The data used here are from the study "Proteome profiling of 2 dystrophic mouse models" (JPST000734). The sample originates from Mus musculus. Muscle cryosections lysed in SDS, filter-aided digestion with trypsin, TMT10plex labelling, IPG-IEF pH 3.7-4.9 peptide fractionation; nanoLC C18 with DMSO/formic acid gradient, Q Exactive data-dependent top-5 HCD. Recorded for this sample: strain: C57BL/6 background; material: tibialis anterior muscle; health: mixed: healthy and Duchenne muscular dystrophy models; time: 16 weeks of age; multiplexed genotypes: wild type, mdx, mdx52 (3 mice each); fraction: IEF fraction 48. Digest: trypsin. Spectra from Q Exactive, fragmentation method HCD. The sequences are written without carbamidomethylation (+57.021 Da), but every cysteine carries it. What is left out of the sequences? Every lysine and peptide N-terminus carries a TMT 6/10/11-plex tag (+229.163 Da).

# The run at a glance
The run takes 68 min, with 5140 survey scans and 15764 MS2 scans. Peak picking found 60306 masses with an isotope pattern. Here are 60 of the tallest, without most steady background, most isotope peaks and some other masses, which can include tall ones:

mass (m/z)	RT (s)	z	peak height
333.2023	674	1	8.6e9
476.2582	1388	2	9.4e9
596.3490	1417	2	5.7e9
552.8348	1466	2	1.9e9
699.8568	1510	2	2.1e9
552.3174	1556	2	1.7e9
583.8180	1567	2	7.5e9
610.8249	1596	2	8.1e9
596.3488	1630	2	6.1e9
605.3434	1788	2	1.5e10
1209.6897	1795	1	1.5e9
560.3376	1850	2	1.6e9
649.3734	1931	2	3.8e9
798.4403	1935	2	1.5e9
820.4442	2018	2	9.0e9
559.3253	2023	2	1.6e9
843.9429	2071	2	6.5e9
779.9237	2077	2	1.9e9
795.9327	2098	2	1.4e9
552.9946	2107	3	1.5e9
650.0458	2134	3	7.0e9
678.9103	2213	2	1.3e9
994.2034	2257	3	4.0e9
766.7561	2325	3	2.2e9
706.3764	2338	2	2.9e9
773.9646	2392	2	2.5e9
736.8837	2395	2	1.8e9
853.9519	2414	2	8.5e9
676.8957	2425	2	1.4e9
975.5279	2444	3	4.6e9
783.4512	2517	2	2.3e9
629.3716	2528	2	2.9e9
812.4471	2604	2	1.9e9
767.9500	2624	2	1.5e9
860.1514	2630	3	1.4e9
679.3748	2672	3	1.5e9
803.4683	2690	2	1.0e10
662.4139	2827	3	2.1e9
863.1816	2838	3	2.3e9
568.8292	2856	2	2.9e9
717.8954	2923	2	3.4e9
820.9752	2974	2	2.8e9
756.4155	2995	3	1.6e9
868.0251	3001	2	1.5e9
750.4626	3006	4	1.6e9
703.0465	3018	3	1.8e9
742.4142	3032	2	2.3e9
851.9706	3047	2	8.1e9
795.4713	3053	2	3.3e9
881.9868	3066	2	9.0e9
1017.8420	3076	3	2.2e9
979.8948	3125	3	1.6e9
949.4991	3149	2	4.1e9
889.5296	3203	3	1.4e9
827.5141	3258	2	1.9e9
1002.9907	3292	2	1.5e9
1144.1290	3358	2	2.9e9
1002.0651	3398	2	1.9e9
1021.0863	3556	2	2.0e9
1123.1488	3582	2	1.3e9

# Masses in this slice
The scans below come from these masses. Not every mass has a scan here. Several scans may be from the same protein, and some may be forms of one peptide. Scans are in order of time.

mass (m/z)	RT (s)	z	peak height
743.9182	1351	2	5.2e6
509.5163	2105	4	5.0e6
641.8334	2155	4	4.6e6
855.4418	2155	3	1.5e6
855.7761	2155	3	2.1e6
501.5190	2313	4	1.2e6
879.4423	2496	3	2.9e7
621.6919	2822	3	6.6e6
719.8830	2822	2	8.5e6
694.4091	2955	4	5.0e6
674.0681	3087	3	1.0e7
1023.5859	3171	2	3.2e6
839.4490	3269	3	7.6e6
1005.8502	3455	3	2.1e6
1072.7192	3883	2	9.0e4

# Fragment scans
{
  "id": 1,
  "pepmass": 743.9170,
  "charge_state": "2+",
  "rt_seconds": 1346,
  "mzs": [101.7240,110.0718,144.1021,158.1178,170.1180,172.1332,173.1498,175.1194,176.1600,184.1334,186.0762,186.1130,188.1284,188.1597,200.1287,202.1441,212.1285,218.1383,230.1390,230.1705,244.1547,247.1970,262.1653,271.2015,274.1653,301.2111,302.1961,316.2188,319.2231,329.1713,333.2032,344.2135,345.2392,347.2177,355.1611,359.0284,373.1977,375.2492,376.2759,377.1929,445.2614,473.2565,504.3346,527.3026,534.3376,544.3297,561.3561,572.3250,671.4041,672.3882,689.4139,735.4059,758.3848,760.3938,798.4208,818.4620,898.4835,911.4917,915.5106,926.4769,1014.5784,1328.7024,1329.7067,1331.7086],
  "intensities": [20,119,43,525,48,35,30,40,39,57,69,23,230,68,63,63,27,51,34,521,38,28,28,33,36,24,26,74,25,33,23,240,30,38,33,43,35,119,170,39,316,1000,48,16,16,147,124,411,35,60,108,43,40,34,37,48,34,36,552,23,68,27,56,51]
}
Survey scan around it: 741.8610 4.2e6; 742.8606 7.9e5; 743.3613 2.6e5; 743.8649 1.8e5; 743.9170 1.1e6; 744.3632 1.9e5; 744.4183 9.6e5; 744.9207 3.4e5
Annotation:
376.2759,y1
504.3346,y2
561.3561,y3
689.4139,y4
818.4620,y5
915.5106,y6
1014.5784,y7
344.2135,b1
473.2565,b2
572.3250,b3
798.4208,b5
926.4769,b6
671.4041,y4-18
672.3882,y4-17
898.4835,y6-17
316.2188,a1
445.2614,a2
544.3297,a3
735.4059,prec-17^2+
355.1611,int PEQ
230.1705,cleaved tag
Possible identities:
  NEVPEQGQK | near certain, 99%
Source protein: LIM and calponin homology domains-containing protein 1 (Limch1, Q3UH68)

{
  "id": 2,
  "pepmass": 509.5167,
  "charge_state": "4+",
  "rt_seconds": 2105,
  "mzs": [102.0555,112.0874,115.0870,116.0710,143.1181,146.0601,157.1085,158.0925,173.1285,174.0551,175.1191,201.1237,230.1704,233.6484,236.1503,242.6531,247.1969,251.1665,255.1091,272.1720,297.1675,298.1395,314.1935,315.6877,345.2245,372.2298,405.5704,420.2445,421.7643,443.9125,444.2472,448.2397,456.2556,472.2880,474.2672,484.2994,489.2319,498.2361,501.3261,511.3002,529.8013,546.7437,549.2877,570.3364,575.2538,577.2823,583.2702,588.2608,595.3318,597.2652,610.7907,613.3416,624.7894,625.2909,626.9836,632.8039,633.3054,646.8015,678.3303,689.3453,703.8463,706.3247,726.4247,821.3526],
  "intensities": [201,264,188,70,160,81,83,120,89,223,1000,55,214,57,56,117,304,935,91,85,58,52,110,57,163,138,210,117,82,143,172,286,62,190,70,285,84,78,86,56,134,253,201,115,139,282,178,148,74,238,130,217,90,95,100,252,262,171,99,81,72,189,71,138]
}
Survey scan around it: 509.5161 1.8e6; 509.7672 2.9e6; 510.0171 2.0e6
Annotation:
175.1191,y1
501.3261,y4
251.1665,y4^2+
315.6877,y5^2+
372.2298,y6^2+
421.7643,y7^2+
472.2880,y8^2+
529.8013,y9^2+
405.5704,y10^3+
443.9125,y11^3+
448.2397,b1
577.2823,b2
706.3247,b3
821.3526,b4
489.2319,b5^2+
546.7437,b6^2+
597.2652,b7^2+
646.8015,b8^2+
157.1085,y1-18
158.0925,y1-17
314.1935,y2-17
484.2994,y4-17
242.6531,y4-17^2+
613.3416,y5-17
726.4247,y6-17
588.2608,b7-18^2+
420.2445,a1
549.2877,a2
678.3303,a3
173.1285,int TV-28
201.1237,int TV
456.2556,int EGLR
102.0555,immonium E
112.0874,immonium R-17
230.1704,cleaved tag
444.2472,y11^3+ isotope
Possible identities:
  W(+31.99)EEDRDTVIEGLRR | very likely, 90%
Source protein: 1-acyl-sn-glycerol-3-phosphate acyltransferase gamma (Agpat3, Q9D517)

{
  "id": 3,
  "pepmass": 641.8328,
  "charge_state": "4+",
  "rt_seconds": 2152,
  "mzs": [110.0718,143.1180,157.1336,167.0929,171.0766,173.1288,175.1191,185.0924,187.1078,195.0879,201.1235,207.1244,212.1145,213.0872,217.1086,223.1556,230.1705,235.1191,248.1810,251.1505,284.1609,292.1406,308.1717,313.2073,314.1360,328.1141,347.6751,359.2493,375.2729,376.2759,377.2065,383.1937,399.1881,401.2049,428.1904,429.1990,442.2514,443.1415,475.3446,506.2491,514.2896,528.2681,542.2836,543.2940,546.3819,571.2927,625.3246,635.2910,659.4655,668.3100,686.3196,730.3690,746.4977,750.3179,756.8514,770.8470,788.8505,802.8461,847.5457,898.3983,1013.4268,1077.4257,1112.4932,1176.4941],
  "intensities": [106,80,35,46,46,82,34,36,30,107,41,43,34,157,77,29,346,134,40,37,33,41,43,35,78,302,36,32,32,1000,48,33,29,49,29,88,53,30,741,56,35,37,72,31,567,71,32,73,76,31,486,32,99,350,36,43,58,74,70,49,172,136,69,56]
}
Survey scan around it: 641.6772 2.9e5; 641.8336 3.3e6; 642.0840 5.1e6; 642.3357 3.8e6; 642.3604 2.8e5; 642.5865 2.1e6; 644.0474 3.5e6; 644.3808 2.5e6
Annotation:
376.2759,y1
475.3446,y2
546.3819,y3
659.4655,y4
746.4977,y5
847.5457,y6
377.2065,b1
506.2491,b2
635.2910,b3
750.3179,b4
1077.4257,b7
1176.4941,b8
802.8461,b12^2+
359.2493,y1-17
442.2514,b2-64
571.2927,b3-64
686.3196,b4-64
898.3983,b6-64
1013.4268,b7-64
1112.4932,b8-64
167.0929,int HG-28
173.1288,int SL-28
185.0924,int DP-28
195.0879,int HG
201.1235,int SL
207.1244,int PH-28
213.0872,int DP
223.1556,int HI-28
235.1191,int PH
251.1505,int HI
292.1406,int PHG
308.1717,int GHI
328.1141,int DPD
429.1990,int PHGH
443.1415,int DPDD
542.2836,int PHGHI
110.0718,immonium H
230.1705,cleaved tag
Possible identities:
  M(+15.99)EEDPDDVPHGHITSLAVK | near certain, 99%
Source protein: N-alpha-acetyltransferase 10 (Naa10, Q9QY36) (or a close relative)

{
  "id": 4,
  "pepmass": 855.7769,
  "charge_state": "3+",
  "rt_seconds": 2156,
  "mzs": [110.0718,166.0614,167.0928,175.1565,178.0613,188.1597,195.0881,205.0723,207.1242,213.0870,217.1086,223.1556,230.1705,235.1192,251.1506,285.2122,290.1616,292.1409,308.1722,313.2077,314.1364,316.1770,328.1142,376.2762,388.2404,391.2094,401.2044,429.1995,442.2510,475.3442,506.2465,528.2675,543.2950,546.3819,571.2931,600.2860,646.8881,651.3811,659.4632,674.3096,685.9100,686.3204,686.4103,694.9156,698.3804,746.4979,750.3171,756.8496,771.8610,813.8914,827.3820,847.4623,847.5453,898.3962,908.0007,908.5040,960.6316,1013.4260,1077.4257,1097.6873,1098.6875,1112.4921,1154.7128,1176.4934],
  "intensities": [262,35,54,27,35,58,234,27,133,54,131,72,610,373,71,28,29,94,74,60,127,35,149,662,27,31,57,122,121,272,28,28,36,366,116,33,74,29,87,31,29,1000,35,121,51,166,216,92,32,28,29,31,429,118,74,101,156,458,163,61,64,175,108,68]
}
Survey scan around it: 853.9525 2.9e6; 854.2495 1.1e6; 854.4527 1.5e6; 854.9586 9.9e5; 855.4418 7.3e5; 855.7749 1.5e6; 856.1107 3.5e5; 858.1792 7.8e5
Annotation:
376.2762,y1
475.3442,y2
546.3819,y3
659.4632,y4
746.4979,y5
847.5453,y6
960.6316,y7
1097.6873,y8
1154.7128,y9
694.9156,y11^2+
908.0007,y15^2+
506.2465,b2
750.3171,b4
1077.4257,b7
1176.4934,b8
685.9100,y11-18^2+
442.2510,b2-64
571.2931,b3-64
686.3204,b4-64
898.3962,b6-64
1013.4260,b7-64
1112.4921,b8-64
292.1409,int PHG
308.1722,int GHI
328.1142,int DPD
391.2094,int VPHG
429.1995,int PHGH
110.0718,immonium H
230.1705,cleaved tag
686.4103,y11-18^2+ isotope
908.5040,y15^2+ isotope
1098.6875,y8 isotope
Possible identities:
  M(+15.99)EEDPDDVPHGHITSLAVK picked at isotope +1 | near certain, 99%
Source protein: N-alpha-acetyltransferase 10 (Naa10, Q9QY36) (or a close relative)

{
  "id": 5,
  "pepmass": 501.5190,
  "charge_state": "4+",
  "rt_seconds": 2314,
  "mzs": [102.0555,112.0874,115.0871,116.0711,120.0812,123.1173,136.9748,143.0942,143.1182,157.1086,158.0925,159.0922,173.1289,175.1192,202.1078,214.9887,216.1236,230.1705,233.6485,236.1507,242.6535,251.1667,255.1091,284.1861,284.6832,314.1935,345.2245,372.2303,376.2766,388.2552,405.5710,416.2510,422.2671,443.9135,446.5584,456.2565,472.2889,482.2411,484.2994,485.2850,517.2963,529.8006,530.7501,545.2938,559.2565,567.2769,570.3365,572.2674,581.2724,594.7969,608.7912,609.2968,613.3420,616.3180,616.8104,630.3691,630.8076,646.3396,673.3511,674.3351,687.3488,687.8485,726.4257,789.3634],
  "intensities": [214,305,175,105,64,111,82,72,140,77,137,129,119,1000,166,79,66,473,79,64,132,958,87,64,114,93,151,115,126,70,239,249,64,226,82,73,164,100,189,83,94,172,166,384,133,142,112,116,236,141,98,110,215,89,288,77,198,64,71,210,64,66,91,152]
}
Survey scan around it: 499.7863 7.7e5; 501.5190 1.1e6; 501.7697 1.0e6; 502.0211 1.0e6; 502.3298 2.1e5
Compared with scan 2, the neutral mass is about 31.99 Da lighter. Shared peaks include scan 2's y1, y4^2+, y6^2+, y8^2+, y9^2+, y10^3+ and y11^3+. Shifted by that mass, divided by the ion's charge: scan 2's b1 to 416.2510, b2 to 545.2938, b3 to 674.3351, b4 to 789.3634, b6^2+ to 530.7501.
Annotation:
175.1192,y1
251.1667,y4^2+
630.3691,y5
372.2303,y6^2+
472.2889,y8^2+
529.8006,y9^2+
405.5710,y10^3+
443.9135,y11^3+
416.2510,b1
545.2938,b2
674.3351,b3
789.3634,b4
530.7501,b6^2+
581.2724,b7^2+
630.8076,b8^2+
687.3488,b9^2+
157.1086,y1-18
158.0925,y1-17
314.1935,y2-17
484.2994,y4-17
242.6535,y4-17^2+
613.3420,y5-17
726.4257,y6-17
572.2674,b7-18^2+
388.2552,a1
517.2963,a2
646.3396,a3
456.2565,int EGLR
102.0555,immonium E
112.0874,immonium R-17
159.0922,immonium W
230.1705,cleaved tag
687.8485,b9^2+ isotope
Possible identities:
  WEEDRDTVIEGLRR | near certain, 99%
Source protein: 1-acyl-sn-glycerol-3-phosphate acyltransferase gamma (Agpat3, Q9D517)

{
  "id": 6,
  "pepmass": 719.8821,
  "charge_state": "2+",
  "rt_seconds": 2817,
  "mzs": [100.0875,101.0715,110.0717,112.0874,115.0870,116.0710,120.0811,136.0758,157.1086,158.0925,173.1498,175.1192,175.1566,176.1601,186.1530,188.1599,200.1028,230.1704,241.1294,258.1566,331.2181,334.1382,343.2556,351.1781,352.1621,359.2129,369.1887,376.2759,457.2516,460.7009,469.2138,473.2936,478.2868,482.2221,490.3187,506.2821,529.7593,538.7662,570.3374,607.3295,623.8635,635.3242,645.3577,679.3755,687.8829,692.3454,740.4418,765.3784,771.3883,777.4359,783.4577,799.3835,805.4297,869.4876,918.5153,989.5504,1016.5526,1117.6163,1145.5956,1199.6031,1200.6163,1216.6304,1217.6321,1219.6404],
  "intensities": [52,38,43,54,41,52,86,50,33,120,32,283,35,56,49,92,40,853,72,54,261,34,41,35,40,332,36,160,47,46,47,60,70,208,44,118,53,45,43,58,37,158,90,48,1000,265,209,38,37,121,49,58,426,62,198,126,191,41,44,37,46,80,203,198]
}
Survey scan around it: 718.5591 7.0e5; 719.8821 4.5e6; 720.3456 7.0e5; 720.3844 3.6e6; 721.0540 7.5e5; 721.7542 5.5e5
Annotation:
175.1192,y1
359.2129,b1
506.2821,b2
635.3242,b3
692.3454,b4
805.4297,b5
918.5153,b6
989.5504,b7
1117.6163,b8
157.1086,y1-18
158.0925,y1-17
258.1566,y2-64
457.2516,y4-64
570.3374,y5-64
740.4418,y7-64
869.4876,y8-64
1016.5526,y9-64
331.2181,a1
478.2868,a2
607.3295,a3
777.4359,a5
687.8829,prec-64^2+
334.1382,int FEG
101.0715,immonium Q
112.0874,immonium R-17
120.0811,immonium F
230.1704,cleaved tag
Possible identities:
  EFEGLLAQM(+15.99)R | near certain, 99%
Source protein: LIM and calponin homology domains-containing protein 1 (Limch1, Q3UH68)

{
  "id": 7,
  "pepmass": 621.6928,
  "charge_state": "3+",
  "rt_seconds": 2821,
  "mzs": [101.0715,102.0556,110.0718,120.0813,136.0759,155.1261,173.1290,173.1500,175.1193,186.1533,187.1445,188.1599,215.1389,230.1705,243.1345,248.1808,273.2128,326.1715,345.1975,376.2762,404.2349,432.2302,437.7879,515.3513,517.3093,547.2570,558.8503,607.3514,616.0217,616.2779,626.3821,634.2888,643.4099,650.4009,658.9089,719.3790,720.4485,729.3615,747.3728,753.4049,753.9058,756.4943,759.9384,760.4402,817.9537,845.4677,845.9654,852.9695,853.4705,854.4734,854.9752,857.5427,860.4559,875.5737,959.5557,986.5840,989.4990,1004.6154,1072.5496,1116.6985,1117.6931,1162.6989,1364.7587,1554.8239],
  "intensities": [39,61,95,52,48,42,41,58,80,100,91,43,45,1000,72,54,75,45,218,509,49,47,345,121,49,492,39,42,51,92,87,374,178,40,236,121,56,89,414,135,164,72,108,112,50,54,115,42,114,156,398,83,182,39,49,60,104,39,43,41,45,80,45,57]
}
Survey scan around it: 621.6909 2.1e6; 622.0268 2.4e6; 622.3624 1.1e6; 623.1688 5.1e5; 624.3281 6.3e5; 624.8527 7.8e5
Annotation:
376.2762,y1
437.7879,y5^2+
1116.6985,y7
558.8503,y7^2+
658.9089,y9^2+
759.9384,y11^2+
345.1975,b1
432.2302,b2
547.2570,b3
634.2888,b4
747.3728,b5
860.4559,b6
989.4990,b7
515.3513,y2-17
643.4099,y3-17
756.4943,y4-17
857.5427,y5-17
986.5840,y6-17
650.4009,y9-17^2+
616.2779,b4-18
729.3615,b5-18
404.2349,a2
719.3790,a5
616.0217,prec-17^3+
187.1445,int TL-28
215.1389,int TL
243.1345,int LE
101.0715,immonium Q
102.0556,immonium E
230.1705,cleaved tag
760.4402,y11^2+ isotope
1117.6931,y7 isotope
Possible identities:
  DSDSILETLQRK | near certain, 99%
Source protein: NADH dehydrogenase [ubiquinone] flavoprotein 2, mitochondrial (Ndufv2, Q9D6J6)

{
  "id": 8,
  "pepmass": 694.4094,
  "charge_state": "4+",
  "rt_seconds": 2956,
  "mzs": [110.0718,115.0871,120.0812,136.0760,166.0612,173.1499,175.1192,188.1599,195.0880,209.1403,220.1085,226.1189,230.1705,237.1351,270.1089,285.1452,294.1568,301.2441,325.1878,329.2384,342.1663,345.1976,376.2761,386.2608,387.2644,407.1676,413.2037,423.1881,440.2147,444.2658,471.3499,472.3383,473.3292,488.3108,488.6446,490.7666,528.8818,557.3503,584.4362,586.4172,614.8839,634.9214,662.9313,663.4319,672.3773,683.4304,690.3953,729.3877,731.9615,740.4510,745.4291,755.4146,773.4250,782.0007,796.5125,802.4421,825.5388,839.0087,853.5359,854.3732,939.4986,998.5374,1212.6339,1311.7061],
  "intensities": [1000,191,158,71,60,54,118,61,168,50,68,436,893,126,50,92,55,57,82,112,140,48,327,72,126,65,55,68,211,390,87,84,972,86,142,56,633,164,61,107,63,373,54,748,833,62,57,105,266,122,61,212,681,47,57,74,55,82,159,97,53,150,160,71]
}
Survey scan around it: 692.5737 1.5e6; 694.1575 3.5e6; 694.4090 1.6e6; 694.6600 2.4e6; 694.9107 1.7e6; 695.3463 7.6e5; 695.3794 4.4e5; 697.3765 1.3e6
Annotation:
376.2761,y1
473.3292,y2
586.4172,y3
472.3383,y4^2+
528.8818,y5^2+
634.9214,y7^2+
663.4319,y8^2+
731.9615,y9^2+
488.3108,y9^3+
839.0087,y11^2+
329.2384,b1
444.2658,b2
557.3503,b3
672.3773,b4
773.4250,b5
998.5374,b7
1212.6339,b9
1311.7061,b10
755.4146,b5-18
301.2441,a1
745.4291,a5
195.0880,int HG
209.1403,int VH-28
226.1189,int PQ
237.1351,int VH
270.1089,int GPD
294.1568,int VHG
325.1878,int PQV
407.1676,int HGPD
440.2147,int PQVD
471.3499,int LK
584.4362,int LKI
683.4304,int PDLK
796.5125,int PDLKI
110.0718,immonium H
230.1705,cleaved tag
488.6446,y9^3+ isotope
Possible identities:
  VDIDTPQVDVHGPDLKIPK picked at isotope +1 | near certain, 99%
Source protein: AHNAK nucleoprotein (Ahnak, E9Q616)

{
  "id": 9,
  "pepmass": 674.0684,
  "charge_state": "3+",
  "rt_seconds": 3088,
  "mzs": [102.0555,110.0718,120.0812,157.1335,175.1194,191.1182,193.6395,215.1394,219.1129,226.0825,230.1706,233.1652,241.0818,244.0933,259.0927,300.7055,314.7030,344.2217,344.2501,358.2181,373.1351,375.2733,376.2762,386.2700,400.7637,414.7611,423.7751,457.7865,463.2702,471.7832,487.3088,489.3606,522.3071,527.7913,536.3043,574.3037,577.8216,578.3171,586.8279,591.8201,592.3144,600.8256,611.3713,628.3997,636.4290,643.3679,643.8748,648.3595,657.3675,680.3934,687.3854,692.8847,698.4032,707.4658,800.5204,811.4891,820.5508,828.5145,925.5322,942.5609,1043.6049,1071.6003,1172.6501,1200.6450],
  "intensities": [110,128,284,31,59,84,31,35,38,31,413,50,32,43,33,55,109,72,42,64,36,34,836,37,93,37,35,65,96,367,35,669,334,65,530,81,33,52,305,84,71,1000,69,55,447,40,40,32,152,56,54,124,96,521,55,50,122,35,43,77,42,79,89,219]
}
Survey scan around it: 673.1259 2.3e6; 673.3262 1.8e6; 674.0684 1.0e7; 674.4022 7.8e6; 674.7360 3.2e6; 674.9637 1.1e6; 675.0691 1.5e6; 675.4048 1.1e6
Annotation:
376.2762,y1
489.3606,y2
636.4290,y3
707.4658,y4
820.5508,y5
386.2700,b1
193.6395,b1^2+
628.3997,b3
314.7030,b3^2+
358.2181,b4^2+
828.5145,b5
414.7611,b5^2+
942.5609,b6
471.7832,b6^2+
1071.6003,b7
536.3043,b7^2+
1200.6450,b8
600.8256,b8^2+
657.3675,b9^2+
692.8847,b10^2+
611.3713,b3-17
698.4032,b4-17
811.4891,b5-17
925.5322,b6-17
463.2702,b6-17^2+
527.7913,b7-17^2+
591.8201,b8-18^2+
592.3144,b8-17^2+
648.3595,b9-18^2+
800.5204,a5
1043.6049,a7
1172.6501,a8
191.1182,int AF-28
219.1129,int AF
226.0825,int NE-18
241.0818,int EE-18
244.0933,int NE
259.0927,int EE
373.1351,int NEE
102.0555,immonium E
120.0812,immonium F
230.1706,cleaved tag
Possible identities:
  RIESLNEEIAFLK | near certain, 99%
Source protein: Desmin (Des, P31001)

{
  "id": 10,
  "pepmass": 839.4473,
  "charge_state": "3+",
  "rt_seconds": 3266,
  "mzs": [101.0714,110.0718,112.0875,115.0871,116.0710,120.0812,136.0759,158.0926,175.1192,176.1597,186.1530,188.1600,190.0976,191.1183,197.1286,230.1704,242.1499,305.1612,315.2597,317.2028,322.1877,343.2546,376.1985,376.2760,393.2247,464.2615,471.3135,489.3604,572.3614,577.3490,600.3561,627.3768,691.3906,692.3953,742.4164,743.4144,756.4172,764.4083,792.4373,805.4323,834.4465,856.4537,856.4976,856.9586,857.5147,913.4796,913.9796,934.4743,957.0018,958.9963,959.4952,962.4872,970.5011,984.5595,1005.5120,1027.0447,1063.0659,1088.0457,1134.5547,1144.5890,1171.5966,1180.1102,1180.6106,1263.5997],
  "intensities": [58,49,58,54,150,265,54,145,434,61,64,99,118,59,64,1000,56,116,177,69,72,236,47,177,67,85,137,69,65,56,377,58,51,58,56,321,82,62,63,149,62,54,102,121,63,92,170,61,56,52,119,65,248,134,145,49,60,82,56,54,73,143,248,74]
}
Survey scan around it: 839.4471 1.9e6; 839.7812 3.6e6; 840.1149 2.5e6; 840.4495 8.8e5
Annotation:
175.1192,y1
322.1877,y2
393.2247,y3
464.2615,y4
577.3490,y5
691.3906,y6
805.4323,y7
934.4743,y8
1005.5120,y9
1134.5547,y10
1263.5997,y11
958.9963,y16^2+
343.2546,b1
471.3135,b2
600.3561,b3
743.4144,b4
856.4976,b5
984.5595,b6
627.3768,b8^2+
756.4172,b10^2+
856.4537,b12^2+
913.4796,b13^2+
970.5011,b14^2+
1027.0447,b15^2+
158.0926,y1-17
305.1612,y2-17
376.1985,y3-17
315.2597,a1
572.3614,a3
242.1499,int IQ
101.0714,immonium Q
112.0875,immonium R-17
120.0812,immonium F
230.1704,cleaved tag
913.9796,b13^2+ isotope
Possible identities:
  LQEE(+14.02)IQLREEAENNLAAFR | very likely, 90%
Source protein: Desmin (Des, P31001)

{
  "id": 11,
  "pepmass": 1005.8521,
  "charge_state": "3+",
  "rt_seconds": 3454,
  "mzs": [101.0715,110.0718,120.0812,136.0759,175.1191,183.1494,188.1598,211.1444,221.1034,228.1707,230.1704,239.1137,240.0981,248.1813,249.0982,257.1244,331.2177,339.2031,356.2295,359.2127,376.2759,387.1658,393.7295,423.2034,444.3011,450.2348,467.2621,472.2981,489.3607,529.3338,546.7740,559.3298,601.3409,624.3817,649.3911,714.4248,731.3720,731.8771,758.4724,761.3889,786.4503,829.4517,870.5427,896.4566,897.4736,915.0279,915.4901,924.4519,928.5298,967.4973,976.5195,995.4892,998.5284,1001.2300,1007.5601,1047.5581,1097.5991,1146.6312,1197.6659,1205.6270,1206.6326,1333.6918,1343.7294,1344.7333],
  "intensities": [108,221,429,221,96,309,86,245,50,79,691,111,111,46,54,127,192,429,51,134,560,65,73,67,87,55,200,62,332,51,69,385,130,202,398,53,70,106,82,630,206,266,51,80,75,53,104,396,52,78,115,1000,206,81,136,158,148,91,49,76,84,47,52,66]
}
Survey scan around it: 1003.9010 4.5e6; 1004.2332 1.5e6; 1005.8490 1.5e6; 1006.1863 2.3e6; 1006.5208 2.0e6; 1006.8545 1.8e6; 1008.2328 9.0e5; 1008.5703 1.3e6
Annotation:
376.2759,y1
489.3607,y2
649.3911,y3
786.4503,y4
393.7295,y4^2+
915.4901,y5
331.2177,b1
444.3011,b2
559.3298,b3
761.3889,b5
924.4519,b6
995.4892,b7
1205.6270,b9
1333.6918,b10
998.5284,y6-64
1097.5991,y7-64
1343.7294,y9-64
896.4566,a6
967.4973,a7
183.1494,int PL-28
211.1444,int PL
257.1244,int QQ
339.2031,int PLQ
423.2034,int QFF
467.2621,int PLQQ
101.0715,immonium Q
110.0718,immonium H
120.0812,immonium F
136.0759,immonium Y
230.1704,cleaved tag
1206.6326,b9 isotope
1344.7333,y9-64 isotope
Possible identities:
  TLDSDYAPLQQFFVVM(+15.99)EHCLK | near certain, 99%
Source protein: Protein RUFY3 (Rufy3, Q9D394)

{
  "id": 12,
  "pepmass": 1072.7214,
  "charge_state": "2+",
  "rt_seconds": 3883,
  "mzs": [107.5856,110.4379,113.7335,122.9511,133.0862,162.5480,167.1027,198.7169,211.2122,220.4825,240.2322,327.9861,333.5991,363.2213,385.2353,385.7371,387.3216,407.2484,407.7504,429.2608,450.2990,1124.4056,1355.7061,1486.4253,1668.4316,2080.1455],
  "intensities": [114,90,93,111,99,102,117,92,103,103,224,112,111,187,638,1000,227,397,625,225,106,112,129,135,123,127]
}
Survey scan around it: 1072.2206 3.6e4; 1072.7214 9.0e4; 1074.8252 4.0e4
Annotation: no ion series assigned
Possible identities: no confident match

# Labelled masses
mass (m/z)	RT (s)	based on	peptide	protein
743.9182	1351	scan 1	NEVPEQGQK	Limch1
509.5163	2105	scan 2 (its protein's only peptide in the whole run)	W(+31.99)EEDRDTVIEGLRR	Agpat3 (rests on one peptide)
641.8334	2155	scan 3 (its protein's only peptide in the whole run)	M(+15.99)EEDPDDVPHGHITSLAVK	Naa10 (or a close relative) (rests on one peptide)
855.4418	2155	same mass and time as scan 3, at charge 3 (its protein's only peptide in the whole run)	M(+15.99)EEDPDDVPHGHITSLAVK	Naa10 (or a close relative) (rests on one peptide)
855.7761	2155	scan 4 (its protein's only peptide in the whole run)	M(+15.99)EEDPDDVPHGHITSLAVK picked at isotope +1	Naa10 (or a close relative) (rests on one peptide)
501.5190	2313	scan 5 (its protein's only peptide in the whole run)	WEEDRDTVIEGLRR	Agpat3 (rests on one peptide)
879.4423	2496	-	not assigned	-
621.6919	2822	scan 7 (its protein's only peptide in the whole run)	DSDSILETLQRK	Ndufv2 (rests on one peptide)
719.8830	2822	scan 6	EFEGLLAQM(+15.99)R	Limch1
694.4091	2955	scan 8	VDIDTPQVDVHGPDLKIPK picked at isotope +1	Ahnak
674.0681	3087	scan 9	RIESLNEEIAFLK	Des
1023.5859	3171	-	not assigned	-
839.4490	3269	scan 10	LQEE(+14.02)IQLREEAENNLAAFR	Des
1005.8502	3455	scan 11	TLDSDYAPLQQFFVVM(+15.99)EHCLK	Rufy3
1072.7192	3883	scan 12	not assigned	-

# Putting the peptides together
- Scans 1 and 6: 2 peptides of LIM and calponin homology domains-containing protein 1 (Limch1, Q3UH68). These scans cover residues 152-161 and 688-696 of its 1057 residues.
- Scans 9 and 10: 2 peptides of Desmin (Des, P31001). These scans cover residues 193-211 and 227-239 of its 469 residues.